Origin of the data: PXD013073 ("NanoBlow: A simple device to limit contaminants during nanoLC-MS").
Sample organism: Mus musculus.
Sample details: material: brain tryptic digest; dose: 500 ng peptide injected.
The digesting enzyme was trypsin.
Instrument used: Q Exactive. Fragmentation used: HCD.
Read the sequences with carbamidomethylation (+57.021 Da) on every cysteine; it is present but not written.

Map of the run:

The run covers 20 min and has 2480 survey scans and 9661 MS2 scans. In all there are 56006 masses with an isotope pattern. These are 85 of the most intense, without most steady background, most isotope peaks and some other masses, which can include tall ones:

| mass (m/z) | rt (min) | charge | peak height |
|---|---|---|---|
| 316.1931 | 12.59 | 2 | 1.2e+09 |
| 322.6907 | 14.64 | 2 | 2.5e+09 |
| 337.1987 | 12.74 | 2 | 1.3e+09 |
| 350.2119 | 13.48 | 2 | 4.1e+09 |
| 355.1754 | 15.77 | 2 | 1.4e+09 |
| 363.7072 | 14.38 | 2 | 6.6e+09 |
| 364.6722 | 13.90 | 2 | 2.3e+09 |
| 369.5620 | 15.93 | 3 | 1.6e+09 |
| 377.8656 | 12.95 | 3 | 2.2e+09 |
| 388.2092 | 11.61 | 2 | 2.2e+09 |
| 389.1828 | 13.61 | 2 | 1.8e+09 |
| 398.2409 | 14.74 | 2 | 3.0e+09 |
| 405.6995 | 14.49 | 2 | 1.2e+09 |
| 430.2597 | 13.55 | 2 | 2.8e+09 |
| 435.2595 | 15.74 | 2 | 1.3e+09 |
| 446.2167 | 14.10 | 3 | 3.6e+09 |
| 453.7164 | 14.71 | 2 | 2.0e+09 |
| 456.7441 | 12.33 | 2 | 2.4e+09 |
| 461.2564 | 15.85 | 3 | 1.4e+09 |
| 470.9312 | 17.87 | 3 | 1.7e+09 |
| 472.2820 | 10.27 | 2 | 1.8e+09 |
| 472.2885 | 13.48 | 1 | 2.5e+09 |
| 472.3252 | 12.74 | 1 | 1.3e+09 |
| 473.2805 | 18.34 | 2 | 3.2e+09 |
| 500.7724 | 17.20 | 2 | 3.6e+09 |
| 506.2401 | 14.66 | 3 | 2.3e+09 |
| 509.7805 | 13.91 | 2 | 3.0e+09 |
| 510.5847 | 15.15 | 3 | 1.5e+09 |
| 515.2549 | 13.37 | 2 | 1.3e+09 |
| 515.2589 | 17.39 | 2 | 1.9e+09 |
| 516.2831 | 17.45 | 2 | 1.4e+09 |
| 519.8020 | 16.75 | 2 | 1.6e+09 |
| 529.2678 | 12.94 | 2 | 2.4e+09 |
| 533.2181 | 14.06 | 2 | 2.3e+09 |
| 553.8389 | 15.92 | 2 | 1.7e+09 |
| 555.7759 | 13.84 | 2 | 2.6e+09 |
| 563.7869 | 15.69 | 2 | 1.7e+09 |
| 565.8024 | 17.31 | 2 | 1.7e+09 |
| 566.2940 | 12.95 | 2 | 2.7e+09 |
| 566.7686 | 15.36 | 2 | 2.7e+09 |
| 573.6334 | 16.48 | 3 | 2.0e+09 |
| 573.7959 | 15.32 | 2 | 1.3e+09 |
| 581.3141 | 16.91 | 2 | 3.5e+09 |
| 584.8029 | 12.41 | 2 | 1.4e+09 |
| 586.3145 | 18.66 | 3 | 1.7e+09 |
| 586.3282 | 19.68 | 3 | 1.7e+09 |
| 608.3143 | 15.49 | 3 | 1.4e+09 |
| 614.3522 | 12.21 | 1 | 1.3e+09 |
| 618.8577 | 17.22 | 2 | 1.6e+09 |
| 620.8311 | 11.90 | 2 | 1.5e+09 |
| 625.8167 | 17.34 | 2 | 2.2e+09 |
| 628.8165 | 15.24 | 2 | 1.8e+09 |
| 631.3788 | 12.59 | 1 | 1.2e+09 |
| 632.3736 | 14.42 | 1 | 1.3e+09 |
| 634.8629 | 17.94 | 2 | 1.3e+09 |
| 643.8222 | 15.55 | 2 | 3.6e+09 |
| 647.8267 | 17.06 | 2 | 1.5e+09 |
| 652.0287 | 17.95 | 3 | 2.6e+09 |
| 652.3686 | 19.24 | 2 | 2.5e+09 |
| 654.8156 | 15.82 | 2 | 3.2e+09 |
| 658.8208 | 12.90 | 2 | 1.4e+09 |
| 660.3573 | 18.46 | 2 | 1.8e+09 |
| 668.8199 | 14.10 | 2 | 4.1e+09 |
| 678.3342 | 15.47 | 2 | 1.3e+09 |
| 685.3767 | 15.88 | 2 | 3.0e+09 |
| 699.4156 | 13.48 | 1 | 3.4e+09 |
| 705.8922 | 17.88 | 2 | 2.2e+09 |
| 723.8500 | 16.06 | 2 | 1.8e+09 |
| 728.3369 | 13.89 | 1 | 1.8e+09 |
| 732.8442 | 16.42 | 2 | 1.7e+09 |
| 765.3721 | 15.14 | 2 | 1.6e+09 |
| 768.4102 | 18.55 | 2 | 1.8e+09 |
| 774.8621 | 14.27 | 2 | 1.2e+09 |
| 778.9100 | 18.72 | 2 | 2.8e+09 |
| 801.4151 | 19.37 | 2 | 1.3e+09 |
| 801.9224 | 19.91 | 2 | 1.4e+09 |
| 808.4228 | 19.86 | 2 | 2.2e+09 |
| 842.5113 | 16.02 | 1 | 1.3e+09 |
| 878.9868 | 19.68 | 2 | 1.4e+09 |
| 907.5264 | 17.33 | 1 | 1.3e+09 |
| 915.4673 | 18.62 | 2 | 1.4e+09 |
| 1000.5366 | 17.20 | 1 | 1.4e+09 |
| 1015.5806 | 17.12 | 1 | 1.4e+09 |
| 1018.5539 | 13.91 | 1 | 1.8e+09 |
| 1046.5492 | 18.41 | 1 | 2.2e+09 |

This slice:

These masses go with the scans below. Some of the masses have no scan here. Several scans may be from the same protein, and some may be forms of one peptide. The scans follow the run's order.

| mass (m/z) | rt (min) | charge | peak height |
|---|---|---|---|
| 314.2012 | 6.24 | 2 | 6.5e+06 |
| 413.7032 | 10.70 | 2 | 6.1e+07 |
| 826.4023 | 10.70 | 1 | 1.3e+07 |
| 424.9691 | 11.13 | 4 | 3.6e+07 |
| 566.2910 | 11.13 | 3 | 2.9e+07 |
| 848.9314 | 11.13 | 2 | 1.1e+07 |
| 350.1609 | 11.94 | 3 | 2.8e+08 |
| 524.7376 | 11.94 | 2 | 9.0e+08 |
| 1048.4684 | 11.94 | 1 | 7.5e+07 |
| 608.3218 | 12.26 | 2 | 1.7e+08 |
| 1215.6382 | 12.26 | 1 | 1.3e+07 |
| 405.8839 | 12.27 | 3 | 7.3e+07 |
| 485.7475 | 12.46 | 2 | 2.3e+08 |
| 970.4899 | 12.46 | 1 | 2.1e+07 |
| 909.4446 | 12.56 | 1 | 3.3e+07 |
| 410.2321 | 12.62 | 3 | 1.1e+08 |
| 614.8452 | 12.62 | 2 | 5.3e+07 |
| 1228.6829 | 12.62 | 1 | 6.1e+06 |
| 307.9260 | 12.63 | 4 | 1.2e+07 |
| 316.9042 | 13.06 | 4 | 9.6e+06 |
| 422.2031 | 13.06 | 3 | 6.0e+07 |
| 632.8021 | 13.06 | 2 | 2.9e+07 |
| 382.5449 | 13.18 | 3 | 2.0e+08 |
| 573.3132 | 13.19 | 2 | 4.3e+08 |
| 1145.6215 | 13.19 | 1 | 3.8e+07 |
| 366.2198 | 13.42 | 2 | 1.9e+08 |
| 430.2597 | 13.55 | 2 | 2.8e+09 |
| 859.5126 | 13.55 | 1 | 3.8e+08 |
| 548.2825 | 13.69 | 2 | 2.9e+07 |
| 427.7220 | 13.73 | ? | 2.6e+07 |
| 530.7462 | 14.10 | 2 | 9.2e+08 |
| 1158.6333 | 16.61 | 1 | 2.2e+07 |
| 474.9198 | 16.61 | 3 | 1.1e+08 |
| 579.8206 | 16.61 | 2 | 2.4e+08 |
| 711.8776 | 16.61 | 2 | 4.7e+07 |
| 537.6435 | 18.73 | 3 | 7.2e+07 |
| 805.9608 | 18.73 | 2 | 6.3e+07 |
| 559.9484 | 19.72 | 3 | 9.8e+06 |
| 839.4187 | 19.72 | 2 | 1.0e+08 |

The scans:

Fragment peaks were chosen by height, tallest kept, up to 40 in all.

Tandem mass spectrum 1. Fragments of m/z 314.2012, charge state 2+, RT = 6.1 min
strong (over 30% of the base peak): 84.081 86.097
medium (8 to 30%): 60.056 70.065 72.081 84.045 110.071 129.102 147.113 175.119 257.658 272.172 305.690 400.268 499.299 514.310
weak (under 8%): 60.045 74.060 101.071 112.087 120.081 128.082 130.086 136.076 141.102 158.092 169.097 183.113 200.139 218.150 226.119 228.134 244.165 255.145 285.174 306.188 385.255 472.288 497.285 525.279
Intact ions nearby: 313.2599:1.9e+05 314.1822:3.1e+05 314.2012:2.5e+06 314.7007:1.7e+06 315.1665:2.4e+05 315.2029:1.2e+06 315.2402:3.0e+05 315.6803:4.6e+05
Annotated peaks: none made
Proposed sequence: unidentified

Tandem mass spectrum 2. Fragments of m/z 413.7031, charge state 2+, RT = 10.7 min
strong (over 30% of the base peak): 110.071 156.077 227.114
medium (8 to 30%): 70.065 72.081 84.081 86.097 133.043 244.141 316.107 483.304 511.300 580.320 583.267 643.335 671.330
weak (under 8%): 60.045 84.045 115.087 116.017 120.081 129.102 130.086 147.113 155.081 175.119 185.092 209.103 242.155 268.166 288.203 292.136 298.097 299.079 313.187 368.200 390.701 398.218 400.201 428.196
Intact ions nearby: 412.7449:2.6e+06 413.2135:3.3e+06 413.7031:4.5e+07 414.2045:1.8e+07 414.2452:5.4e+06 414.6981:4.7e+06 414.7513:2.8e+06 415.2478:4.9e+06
Annotated peaks:
60.045  a1
70.065  imm. P
86.097  imm. L/I
110.071  imm. H
133.043  imm. C(cam)
155.081  internal-PG
156.077  y1
227.114  b2-NH3
244.141  b2
268.166  internal-PGL
292.136  y5^2+
298.097  y2-H2O
316.107  y2
398.218  b4
428.196  internal-PGLC
483.304  a5
511.300  b5
583.267  y5
643.335  a6
671.330  b6
Proposed sequence: SRPGLCH
Reliability: 90%

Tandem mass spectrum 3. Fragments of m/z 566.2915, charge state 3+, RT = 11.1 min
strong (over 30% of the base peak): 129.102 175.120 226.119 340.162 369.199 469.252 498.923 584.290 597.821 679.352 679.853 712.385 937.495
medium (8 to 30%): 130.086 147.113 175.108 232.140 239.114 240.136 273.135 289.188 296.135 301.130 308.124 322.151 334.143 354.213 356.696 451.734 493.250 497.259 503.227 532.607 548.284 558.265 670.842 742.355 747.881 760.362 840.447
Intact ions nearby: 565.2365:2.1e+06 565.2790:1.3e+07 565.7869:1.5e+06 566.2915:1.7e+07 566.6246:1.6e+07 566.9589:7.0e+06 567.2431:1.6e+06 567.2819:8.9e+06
Annotated peaks:
175.108  a2
175.120  y1
226.119  internal-PQ
232.140  y2
239.114  internal-TH
273.135  internal-HY-CO
301.130  internal-HY
308.124  internal-YGS
322.151  b3-H2O
340.162  b3
354.213  internal-PQK
356.696  y6^2+
369.199  y3
469.252  y8^2+
497.259  y4
498.923  y13^3+
503.227  b4
532.607  y14^3+
548.284  b10-H2O^2+
584.290  y5
597.821  y11^2+
670.842  y12-NH3^2+
679.352  y12^2+
679.853  y12^2+ isotope
712.385  y6
742.355  b7-H2O
747.881  y13^2+
760.362  b7
840.447  y7
937.495  y8
Proposed sequence: TTHYGSLPQKSQHGR
Reliability: 99%

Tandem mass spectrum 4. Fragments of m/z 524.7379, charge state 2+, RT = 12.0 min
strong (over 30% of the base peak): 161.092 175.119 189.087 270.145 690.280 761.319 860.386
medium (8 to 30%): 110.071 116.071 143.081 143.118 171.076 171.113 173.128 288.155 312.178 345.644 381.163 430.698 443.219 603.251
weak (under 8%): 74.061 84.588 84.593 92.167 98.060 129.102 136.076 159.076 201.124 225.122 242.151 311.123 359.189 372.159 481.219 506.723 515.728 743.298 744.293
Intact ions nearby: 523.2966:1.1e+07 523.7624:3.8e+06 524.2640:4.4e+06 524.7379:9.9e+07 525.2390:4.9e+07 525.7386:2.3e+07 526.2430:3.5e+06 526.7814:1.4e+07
Annotated peaks:
74.061  imm. T
110.071  imm. H
143.118  internal-VA-CO
159.076  internal-AS
161.092  a2
171.076  b2-H2O
171.113  internal-VA
173.128  internal-TV-CO
175.119  y1
189.087  b2
201.124  internal-TV
270.145  b3-H2O
288.155  b3
312.178  y2
345.644  y5^2+
359.189  b4
372.159  y6-H2O^2+
381.163  y6^2+
430.698  y7^2+
443.219  y3
481.219  y8^2+
515.728  prec-H2O^2+
603.251  y4
690.280  y5
744.293  y6-NH3
761.319  y6
860.386  y7
Proposed sequence: STVASCMHR
Reliability: 99%

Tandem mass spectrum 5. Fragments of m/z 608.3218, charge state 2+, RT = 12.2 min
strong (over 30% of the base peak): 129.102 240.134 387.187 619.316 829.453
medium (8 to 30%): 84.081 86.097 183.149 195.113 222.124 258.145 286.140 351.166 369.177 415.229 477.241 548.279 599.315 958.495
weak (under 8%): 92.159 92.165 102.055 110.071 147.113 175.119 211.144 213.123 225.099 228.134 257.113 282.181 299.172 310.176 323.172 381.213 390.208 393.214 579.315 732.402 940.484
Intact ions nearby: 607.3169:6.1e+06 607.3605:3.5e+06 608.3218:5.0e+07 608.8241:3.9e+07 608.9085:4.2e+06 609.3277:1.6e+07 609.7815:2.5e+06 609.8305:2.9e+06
Annotated peaks:
84.081  imm. K-NH3
86.097  imm. L/I
102.055  a1
175.119  y1
183.149  internal-PI-CO
211.144  internal-PI
240.134  b2-H2O
258.145  b2
282.181  internal-PIA
369.177  b3-H2O
387.187  b3
390.208  y3
415.229  y8^2+
477.241  y4
548.279  y5
579.315  b5-H2O
599.315  prec-H2O^2+
619.316  y6
732.402  y7
829.453  y8
940.484  y9-H2O
958.495  y9
Proposed sequence: EKEPIAASTNR
Reliability: 99%

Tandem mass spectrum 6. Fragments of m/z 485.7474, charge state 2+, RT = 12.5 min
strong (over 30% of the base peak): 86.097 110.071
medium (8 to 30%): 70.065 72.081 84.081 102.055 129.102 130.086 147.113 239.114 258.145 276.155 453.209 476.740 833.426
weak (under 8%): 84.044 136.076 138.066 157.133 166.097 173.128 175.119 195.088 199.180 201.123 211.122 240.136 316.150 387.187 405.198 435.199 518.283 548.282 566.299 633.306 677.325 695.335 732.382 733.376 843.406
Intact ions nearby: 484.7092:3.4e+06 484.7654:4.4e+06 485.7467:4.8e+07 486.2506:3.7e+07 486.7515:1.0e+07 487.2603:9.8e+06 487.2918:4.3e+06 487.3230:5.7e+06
Annotated peaks:
72.081  imm. V
84.044  imm. E-H2O
84.081  imm. K-NH3
86.097  imm. L/I
102.055  imm. E
110.071  imm. H
129.102  y1-H2O
130.086  y1-NH3
147.113  y1
173.128  internal-TV-CO
201.123  internal-TV
239.114  b2
258.145  y2-H2O
276.155  y2
316.150  internal-TVD
387.187  y3-H2O
405.198  y3
435.199  b4-H2O
453.209  b4
476.740  prec-H2O^2+
518.283  y4
548.282  b5-H2O
566.299  b5
633.306  y5
677.325  b6-H2O
695.335  b6
732.382  y6
833.426  y7
Proposed sequence: HTVDIEEK
Reliability: 99%

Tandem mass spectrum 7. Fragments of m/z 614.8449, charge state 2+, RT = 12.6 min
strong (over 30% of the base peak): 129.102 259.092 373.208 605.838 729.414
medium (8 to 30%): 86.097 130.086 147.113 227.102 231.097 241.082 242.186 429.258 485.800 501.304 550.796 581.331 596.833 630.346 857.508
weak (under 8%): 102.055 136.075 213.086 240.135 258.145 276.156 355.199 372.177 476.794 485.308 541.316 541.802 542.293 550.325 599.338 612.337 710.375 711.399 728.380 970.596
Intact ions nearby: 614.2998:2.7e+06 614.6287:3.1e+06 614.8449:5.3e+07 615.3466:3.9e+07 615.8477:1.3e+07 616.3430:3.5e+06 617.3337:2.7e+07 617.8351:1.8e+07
Annotated peaks:
86.097  imm. L/I
102.055  a1
129.102  y1-H2O
130.086  y1-NH3
147.113  y1
227.102  internal-PE
231.097  a2
241.082  b2-H2O
242.186  internal-IK
258.145  y2-H2O
259.092  b2
276.156  y2
355.199  y3-H2O
372.177  b3
373.208  y3
429.258  y7^2+
476.794  y8-H2O^2+
485.308  internal-KVEK
485.800  y8^2+
501.304  y4
541.316  y9-H2O^2+
550.325  y9^2+
581.331  b5-H2O
599.338  b5
605.838  prec-H2O^2+
612.337  y5-H2O
630.346  y5
710.375  b6-H2O
711.399  y6-H2O
728.380  b6
729.414  y6
857.508  y7
970.596  y8
Proposed sequence: EEIKVEKPEK
Reliability: 99%

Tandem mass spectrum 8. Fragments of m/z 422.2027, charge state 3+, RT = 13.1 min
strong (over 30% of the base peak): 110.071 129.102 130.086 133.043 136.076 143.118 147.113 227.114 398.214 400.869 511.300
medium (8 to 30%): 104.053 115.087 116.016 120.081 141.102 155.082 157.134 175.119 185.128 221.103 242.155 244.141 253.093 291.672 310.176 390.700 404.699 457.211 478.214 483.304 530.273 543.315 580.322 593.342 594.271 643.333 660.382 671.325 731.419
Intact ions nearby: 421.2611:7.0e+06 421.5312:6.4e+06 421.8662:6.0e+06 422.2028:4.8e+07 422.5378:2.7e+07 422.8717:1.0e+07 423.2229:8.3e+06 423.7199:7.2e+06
Against scan 2, this peptide measures about 438.19 Da heavier. Recurring here: scan 2's b2, b4, b5 and b6. Shifted by that mass: that scan's y1 to 594.271 (y4 here).
Annotated peaks:
104.053  imm. M
110.071  imm. H
129.102  y1-H2O
130.086  y1-NH3
133.043  imm. C(cam)
136.076  imm. Y
147.113  y1
155.082  internal-PG
227.114  b2-NH3
244.141  b2
310.176  y2
398.214  b4
400.869  prec-CH4SO^3+
404.699  b7^2+
457.211  y3
478.214  b8^2+
483.304  a5
511.300  b5
530.273  y4-CH4SO
594.271  y4
643.333  a6
671.325  b6
Proposed sequence: SRPGLCHM(ox)YK
Reliability: 99%

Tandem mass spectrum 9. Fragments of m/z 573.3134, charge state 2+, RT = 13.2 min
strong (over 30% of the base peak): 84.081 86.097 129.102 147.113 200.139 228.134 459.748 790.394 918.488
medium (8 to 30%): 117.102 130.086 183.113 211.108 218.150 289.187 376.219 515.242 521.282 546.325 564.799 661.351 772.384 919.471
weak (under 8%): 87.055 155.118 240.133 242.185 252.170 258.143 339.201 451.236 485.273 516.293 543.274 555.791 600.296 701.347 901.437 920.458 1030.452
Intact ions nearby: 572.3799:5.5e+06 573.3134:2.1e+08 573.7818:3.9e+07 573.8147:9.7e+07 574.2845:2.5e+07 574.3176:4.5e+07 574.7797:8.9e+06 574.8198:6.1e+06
Annotated peaks:
84.081  imm. K-NH3
86.097  imm. L/I
87.055  a1
129.102  y1-H2O
130.086  y1-NH3
147.113  y1
200.139  a2
211.108  b2-NH3
218.150  y2
228.134  b2
240.133  internal-KE-H2O
242.185  internal-LK
258.143  internal-KE
289.187  y3
339.201  b3-NH3
376.219  y4
451.236  y9-NH3^2+
459.748  y9^2+
485.273  b4
516.293  y10^2+
546.325  y6
564.799  prec-NH3^2+
600.296  b5
661.351  y7
772.384  y8-H2O
790.394  y8
918.488  y9
Proposed sequence: NLKEDGISAAK
Reliability: 99%

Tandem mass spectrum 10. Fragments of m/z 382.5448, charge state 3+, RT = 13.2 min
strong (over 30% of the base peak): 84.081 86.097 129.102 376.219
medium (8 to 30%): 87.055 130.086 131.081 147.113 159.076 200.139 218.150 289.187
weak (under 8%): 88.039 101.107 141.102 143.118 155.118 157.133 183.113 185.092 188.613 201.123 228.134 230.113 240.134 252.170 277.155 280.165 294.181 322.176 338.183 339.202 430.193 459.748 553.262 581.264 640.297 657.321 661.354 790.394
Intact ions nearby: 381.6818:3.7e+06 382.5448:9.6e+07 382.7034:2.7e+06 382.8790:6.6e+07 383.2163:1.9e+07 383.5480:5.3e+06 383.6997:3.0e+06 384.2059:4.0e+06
The same neutral mass as scan 9, in a different charge state and at about the same time. Recurring here: that scan's b2, y1, y2, y3, y4, y7, y8 and y9^2+.
Annotated peaks:
84.081  imm. K-NH3
86.097  imm. L/I
87.055  a1
88.039  imm. D
101.107  imm. K
129.102  y1-H2O
130.086  y1-NH3
131.081  internal-SA-CO
147.113  y1
159.076  internal-SA
188.613  y4^2+
200.139  a2
201.123  y2-NH3
218.150  y2
228.134  b2
230.113  internal-SAA
289.187  y3
322.176  y7-H2O^2+
339.202  b3-NH3
376.219  y4
430.193  internal-KEDG
459.748  y9^2+
640.297  b6-NH3
657.321  b6
661.354  y7
790.394  y8
Proposed sequence: NLKEDGISAAK
Reliability: 99%

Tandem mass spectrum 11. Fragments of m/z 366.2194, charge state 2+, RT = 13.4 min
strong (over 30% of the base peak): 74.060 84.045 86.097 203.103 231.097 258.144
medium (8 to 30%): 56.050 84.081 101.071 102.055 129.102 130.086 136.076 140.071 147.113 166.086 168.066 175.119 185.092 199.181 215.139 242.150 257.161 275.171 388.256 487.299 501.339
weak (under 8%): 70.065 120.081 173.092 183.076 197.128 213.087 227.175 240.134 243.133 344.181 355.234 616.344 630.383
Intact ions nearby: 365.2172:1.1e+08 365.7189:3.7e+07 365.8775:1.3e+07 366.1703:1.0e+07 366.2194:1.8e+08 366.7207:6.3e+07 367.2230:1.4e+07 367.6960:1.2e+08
Annotated peaks:
74.060  imm. T
84.045  imm. E-H2O
84.081  imm. K-NH3
86.097  imm. L/I
102.055  a1
129.102  y1-H2O
130.086  y1-NH3
147.113  y1
197.128  internal-TL-H2O
203.103  a2
213.087  b2-H2O
215.139  internal-TL
231.097  b2
242.150  internal-LAG
344.181  b3
355.234  internal-LAGL
388.256  y4
501.339  y5
Proposed sequence: ETLAGLK
Reliability: 60%

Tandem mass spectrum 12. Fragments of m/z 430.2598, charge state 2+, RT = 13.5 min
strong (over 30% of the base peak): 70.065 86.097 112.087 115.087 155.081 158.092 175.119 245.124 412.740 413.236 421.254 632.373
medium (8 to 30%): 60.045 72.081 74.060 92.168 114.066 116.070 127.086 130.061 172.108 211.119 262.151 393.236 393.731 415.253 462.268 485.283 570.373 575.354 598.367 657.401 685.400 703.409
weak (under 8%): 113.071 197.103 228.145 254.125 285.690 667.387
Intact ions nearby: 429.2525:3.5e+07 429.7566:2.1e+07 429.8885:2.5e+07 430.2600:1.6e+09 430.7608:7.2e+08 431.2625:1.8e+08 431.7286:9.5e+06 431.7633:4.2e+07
Annotated peaks:
60.045  imm. S
86.097  imm. L/I
112.087  imm. R-NH3
158.092  y1-NH3
175.119  y1
211.119  b2-NH3
228.145  b2
245.124  y2-NH3
262.151  y2
421.254  prec-H2O^2+
462.268  y4
485.283  b5
570.373  a6
598.367  b6
632.373  y6
657.401  a7
667.387  b7-H2O
685.400  b7
703.409  y7
Proposed sequence: RAIGSLSR
Reliability: 90%
Next best: RTNILSR (prob. 5%)
Another sequence also explains some of the peaks.

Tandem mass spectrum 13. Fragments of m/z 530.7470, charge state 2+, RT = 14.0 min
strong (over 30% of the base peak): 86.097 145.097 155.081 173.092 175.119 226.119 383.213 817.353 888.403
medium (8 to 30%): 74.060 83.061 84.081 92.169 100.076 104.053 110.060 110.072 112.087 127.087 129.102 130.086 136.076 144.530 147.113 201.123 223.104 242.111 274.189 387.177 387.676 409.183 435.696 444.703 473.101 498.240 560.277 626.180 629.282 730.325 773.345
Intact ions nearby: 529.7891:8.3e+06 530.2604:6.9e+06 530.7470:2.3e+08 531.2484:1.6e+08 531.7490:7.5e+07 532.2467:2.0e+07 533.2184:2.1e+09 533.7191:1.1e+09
Annotated peaks:
74.060  imm. T
104.053  imm. M
110.072  imm. H
112.087  imm. R-NH3
145.097  a2
155.081  b2-H2O
173.092  b2
175.119  y1
226.119  b3-H2O
383.213  y3
409.183  y7^2+
435.696  y8-H2O^2+
444.703  y8^2+
498.240  y4
629.282  y5
730.325  y6
817.353  y7
888.403  y8
Proposed sequence: ATASTMDHAR
Reliability: 99%

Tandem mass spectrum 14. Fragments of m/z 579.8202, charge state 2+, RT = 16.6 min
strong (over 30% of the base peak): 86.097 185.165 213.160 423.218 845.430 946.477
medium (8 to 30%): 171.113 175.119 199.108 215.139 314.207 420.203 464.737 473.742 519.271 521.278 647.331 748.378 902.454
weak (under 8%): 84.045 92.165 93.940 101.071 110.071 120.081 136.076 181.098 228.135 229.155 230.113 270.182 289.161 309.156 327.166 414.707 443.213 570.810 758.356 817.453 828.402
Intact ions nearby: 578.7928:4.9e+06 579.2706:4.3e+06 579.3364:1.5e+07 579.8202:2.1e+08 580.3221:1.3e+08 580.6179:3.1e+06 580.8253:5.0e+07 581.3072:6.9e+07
Annotated peaks:
84.045  imm. Q-NH3
86.097  imm. L/I
101.071  imm. Q
171.113  internal-TP-CO
175.119  y1
181.098  internal-TP-H2O
185.165  a2
199.108  internal-TP
213.160  b2
215.139  internal-LT
228.135  internal-QV
230.113  internal-TQ
289.161  y2
309.156  internal-PTQ-H2O
314.207  b3
327.166  internal-PTQ
414.707  y7-NH3^2+
420.203  y3
423.218  y7^2+
464.737  y8-H2O^2+
473.742  y8^2+
519.271  y4
521.278  y9-H2O^2+
570.810  prec-H2O^2+
647.331  y5
748.378  y6
828.402  y7-NH3
845.430  y7
946.477  y8
Proposed sequence: VLTPTQVMNR
Reliability: 99%

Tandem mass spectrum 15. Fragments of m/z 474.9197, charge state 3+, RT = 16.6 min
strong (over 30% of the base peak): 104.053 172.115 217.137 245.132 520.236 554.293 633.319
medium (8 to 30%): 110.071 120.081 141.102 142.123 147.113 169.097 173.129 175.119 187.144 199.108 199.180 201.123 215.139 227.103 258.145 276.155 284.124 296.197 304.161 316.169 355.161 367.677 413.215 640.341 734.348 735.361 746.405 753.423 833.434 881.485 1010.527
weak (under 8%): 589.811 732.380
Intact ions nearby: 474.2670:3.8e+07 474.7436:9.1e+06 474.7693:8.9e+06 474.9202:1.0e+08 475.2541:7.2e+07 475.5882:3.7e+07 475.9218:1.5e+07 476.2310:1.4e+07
Annotated peaks:
104.053  imm. M
110.071  imm. H
141.102  internal-AP-CO
147.113  y1
169.097  internal-AP
199.108  internal-PE-CO
217.137  a2
227.103  internal-PE
245.132  b2
258.145  y2-H2O
276.155  y2
284.124  internal-PEG
316.169  b3
355.161  internal-APEG
554.293  y10^2+
589.811  y11^2+
640.341  y5
753.423  y6
881.485  y8
1010.527  b10
Proposed sequence: MLAPEGALNIHEK
Reliability: 99%
Likely also present: LSILSEER (2+, m/z 473.77): y1 175.119, b2 201.123, y2 304.161, y4 520.236, y5 633.319, y6 746.405, y7 833.434

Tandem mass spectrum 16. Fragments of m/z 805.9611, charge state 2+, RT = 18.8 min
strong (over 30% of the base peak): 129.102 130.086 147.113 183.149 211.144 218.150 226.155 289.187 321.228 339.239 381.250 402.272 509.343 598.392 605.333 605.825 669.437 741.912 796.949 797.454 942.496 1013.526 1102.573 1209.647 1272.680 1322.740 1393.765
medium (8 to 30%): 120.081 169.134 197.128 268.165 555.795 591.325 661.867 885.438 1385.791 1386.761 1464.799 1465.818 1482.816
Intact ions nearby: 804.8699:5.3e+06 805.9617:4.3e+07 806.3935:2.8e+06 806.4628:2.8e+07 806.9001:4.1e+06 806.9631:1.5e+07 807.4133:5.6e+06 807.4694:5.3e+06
Annotated peaks:
129.102  y1-H2O
130.086  y1-NH3
147.113  y1
169.134  internal-PV-CO
183.149  internal-PI-CO
197.128  internal-PV
211.144  internal-PI
218.150  y2
226.155  b2
268.165  internal-PIG
289.187  y3
321.228  b3-H2O
339.239  b3
381.250  internal-PIGL
402.272  y4
509.343  b5
555.795  b10^2+
598.392  y6
605.333  b11^2+
661.867  b12^2+
741.912  y14^2+
796.949  prec-H2O^2+
942.496  b8
1013.526  b9
1102.573  y10
1209.647  b11
1272.680  y12
1322.740  b12
1393.765  b13
1464.799  b14
1482.816  y14
Proposed sequence: KPIGLCCIAPVLAAK
Reliability: 99%

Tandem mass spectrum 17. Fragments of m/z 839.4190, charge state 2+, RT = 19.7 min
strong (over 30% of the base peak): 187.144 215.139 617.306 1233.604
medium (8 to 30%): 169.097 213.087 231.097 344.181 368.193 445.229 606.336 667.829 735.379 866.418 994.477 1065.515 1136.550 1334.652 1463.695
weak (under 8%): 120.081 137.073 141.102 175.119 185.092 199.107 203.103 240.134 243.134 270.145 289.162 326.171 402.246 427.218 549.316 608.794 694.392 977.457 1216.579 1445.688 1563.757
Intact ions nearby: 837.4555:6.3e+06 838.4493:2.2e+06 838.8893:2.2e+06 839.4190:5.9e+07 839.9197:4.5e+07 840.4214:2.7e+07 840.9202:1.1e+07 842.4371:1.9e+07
Annotated peaks:
120.081  imm. F
141.102  internal-PA-CO
169.097  internal-PA
175.119  y1
187.144  a2
199.107  internal-TP
203.103  internal-ET-CO
213.087  internal-ET-H2O
215.139  b2
231.097  internal-ET
240.134  internal-PAA
243.134  internal-LE
270.145  internal-TPA
289.162  y2
326.171  b3-H2O
344.181  b3
368.193  internal-PAAQ
402.246  y3
427.218  b4-H2O
445.229  b4
549.316  y4
606.336  y5
608.794  y11-NH3^2+
617.306  y11^2+
667.829  y12^2+
735.379  y6
866.418  y7
977.457  y8-NH3
994.477  y8
1065.515  y9
1136.550  y10
1216.579  y11-NH3
1233.604  y11
1334.652  y12
1445.688  y13-H2O
1463.695  y13
Proposed sequence: TLETPAAQMEGFLNR
Reliability: 99%

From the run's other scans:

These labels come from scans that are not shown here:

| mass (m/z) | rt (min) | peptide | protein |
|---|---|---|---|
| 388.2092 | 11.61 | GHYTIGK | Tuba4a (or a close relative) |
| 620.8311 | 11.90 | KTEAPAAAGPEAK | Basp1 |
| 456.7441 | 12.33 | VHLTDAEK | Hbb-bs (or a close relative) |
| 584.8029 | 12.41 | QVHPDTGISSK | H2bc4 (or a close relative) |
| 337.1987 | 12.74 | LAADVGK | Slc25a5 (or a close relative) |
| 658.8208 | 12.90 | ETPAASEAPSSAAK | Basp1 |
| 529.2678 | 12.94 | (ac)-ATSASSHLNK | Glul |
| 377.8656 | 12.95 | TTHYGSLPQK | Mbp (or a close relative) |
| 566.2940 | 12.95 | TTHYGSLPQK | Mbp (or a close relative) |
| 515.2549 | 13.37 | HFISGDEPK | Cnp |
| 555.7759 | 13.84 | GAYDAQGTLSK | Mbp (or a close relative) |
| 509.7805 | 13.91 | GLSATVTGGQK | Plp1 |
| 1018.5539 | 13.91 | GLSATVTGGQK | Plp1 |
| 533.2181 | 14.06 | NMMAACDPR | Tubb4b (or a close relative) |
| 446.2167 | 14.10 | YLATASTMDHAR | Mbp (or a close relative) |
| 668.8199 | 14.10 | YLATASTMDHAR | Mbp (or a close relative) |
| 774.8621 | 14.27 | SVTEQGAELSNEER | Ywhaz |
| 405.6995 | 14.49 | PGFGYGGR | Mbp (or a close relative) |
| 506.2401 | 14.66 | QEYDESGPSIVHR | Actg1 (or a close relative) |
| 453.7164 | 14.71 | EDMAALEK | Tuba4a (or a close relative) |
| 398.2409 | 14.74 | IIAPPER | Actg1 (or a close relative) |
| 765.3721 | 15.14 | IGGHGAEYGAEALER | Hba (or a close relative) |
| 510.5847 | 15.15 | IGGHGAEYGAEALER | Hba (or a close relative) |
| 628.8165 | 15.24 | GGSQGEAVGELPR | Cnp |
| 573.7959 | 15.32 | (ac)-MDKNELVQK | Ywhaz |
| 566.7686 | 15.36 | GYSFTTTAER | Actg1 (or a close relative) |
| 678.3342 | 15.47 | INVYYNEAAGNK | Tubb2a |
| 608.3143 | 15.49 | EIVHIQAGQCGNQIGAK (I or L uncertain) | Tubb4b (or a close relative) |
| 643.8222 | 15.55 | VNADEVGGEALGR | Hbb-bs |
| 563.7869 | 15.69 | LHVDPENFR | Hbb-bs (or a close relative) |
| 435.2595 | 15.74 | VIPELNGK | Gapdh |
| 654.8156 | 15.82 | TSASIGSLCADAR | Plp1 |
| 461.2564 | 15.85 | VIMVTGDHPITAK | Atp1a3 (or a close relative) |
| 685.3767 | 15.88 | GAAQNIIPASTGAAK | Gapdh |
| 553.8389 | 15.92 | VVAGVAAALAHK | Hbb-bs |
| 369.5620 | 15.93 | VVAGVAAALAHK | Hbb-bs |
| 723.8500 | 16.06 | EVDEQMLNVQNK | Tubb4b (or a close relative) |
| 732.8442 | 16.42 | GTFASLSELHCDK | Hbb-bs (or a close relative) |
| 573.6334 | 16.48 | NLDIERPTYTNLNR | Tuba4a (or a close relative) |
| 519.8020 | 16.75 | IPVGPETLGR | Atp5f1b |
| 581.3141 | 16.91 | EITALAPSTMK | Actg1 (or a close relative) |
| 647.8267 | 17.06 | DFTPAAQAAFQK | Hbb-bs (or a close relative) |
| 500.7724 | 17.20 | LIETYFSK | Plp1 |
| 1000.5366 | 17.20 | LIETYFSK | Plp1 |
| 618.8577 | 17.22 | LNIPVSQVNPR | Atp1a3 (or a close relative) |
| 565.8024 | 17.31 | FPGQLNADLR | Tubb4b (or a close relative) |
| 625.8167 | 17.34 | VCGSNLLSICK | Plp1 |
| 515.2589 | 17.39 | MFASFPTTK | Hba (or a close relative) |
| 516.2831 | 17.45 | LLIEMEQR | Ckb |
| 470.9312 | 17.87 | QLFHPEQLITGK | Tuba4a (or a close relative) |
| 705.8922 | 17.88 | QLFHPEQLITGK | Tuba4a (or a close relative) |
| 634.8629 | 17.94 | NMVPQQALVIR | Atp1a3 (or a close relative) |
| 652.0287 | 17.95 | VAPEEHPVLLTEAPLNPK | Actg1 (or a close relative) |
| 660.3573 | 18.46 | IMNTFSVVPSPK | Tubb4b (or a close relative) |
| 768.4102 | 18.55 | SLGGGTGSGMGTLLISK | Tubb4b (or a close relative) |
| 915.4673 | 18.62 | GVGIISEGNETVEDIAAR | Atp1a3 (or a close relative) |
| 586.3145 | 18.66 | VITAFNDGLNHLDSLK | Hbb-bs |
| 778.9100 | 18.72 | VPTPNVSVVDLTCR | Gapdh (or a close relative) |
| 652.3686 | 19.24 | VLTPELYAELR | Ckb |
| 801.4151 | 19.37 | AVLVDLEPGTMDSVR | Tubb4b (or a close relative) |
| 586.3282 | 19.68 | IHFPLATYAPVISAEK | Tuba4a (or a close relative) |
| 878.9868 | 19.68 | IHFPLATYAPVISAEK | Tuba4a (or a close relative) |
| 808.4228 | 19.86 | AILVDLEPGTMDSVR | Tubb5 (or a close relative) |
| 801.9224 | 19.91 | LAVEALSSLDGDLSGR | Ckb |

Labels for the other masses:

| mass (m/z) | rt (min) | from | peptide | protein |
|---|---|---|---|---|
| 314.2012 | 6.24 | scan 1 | unassigned | - |
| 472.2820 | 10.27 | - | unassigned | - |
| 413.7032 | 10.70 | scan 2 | SRPGLCH | Mbp |
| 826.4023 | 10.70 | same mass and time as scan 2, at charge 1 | SRPGLCH | Mbp |
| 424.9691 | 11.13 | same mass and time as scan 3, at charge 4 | TTHYGSLPQKSQHGR | Mbp (or a close relative) |
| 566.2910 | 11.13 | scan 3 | TTHYGSLPQKSQHGR | Mbp (or a close relative) |
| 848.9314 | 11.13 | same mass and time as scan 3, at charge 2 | TTHYGSLPQKSQHGR | Mbp (or a close relative) |
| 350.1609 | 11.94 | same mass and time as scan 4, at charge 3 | STVASCMHR | Camk2a |
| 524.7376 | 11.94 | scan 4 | STVASCMHR | Camk2a |
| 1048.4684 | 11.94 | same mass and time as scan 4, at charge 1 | STVASCMHR | Camk2a |
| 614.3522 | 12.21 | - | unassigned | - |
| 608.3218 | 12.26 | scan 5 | EKEPIAASTNR | Sptan1 |
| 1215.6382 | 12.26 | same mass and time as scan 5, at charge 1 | EKEPIAASTNR | Sptan1 |
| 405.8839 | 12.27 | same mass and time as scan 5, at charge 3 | EKEPIAASTNR | Sptan1 |
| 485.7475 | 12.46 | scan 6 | HTVDIEEK | Septin5 |
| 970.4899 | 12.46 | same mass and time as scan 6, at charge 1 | HTVDIEEK | Septin5 |
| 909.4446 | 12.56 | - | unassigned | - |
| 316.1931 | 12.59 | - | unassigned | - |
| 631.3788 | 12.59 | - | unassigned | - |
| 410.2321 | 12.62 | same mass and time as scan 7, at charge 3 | EEIKVEKPEK | Nefm |
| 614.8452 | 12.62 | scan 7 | EEIKVEKPEK | Nefm |
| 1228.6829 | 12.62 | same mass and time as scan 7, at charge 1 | EEIKVEKPEK | Nefm |
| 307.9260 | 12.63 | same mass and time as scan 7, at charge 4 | EEIKVEKPEK | Nefm |
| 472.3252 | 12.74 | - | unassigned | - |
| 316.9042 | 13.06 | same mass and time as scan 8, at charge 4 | SRPGLCHM(ox)YK | Mbp |
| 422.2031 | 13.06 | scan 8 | SRPGLCHM(ox)YK | Mbp |
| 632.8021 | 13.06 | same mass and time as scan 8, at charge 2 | SRPGLCHM(ox)YK | Mbp |
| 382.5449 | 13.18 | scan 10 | NLKEDGISAAK | Gnao1 |
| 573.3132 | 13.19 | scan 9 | NLKEDGISAAK | Gnao1 |
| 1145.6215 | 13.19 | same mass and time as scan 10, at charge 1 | NLKEDGISAAK | Gnao1 |
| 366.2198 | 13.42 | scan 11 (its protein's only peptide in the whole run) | ETLAGLK (uncertain) | Mki67, if the peptide is right (rests on one peptide) |
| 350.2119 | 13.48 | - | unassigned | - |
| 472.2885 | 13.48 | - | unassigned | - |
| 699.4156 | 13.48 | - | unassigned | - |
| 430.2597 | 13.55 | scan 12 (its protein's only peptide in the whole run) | RAIGSLSR | Hadha (rests on one peptide) |
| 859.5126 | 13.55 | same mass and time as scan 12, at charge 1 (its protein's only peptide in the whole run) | RAIGSLSR | Hadha (rests on one peptide) |
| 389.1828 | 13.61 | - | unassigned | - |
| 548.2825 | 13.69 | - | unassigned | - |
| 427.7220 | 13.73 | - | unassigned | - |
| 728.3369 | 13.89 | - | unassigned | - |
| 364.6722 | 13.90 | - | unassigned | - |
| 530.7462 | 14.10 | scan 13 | ATASTMDHAR | Mbp (or a close relative) |
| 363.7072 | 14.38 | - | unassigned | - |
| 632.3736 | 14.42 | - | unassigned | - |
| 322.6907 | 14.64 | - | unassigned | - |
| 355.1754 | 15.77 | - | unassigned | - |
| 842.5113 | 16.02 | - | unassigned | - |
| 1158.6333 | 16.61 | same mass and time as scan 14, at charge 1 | VLTPTQVMNR | Pebp1 |
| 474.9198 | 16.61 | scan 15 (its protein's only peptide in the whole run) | MLAPEGALNIHEK | Pitpna (rests on one peptide) |
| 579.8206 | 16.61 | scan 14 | VLTPTQVMNR | Pebp1 |
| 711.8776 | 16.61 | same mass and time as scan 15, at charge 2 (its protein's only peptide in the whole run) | MLAPEGALNIHEK | Pitpna (rests on one peptide) |
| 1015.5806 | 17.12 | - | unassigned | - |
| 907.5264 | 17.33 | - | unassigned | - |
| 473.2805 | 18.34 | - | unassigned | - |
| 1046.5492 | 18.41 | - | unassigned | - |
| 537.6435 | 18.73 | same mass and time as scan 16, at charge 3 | KPIGLCCIAPVLAAK | Gatd3 |
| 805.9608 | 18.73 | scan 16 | KPIGLCCIAPVLAAK | Gatd3 |
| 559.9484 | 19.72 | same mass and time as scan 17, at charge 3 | TLETPAAQMEGFLNR | Sptbn1 |
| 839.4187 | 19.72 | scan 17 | TLETPAAQMEGFLNR | Sptbn1 |

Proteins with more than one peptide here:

- Scans 2, 3, 8 and 13: 4 peptides of Isoform 4 of Myelin basic protein (Mbp, P04370-4). These scans cover residues 15-24, 74-83 and 89-103 of its 195 residues. 2 of the peptides could also come from a close relative.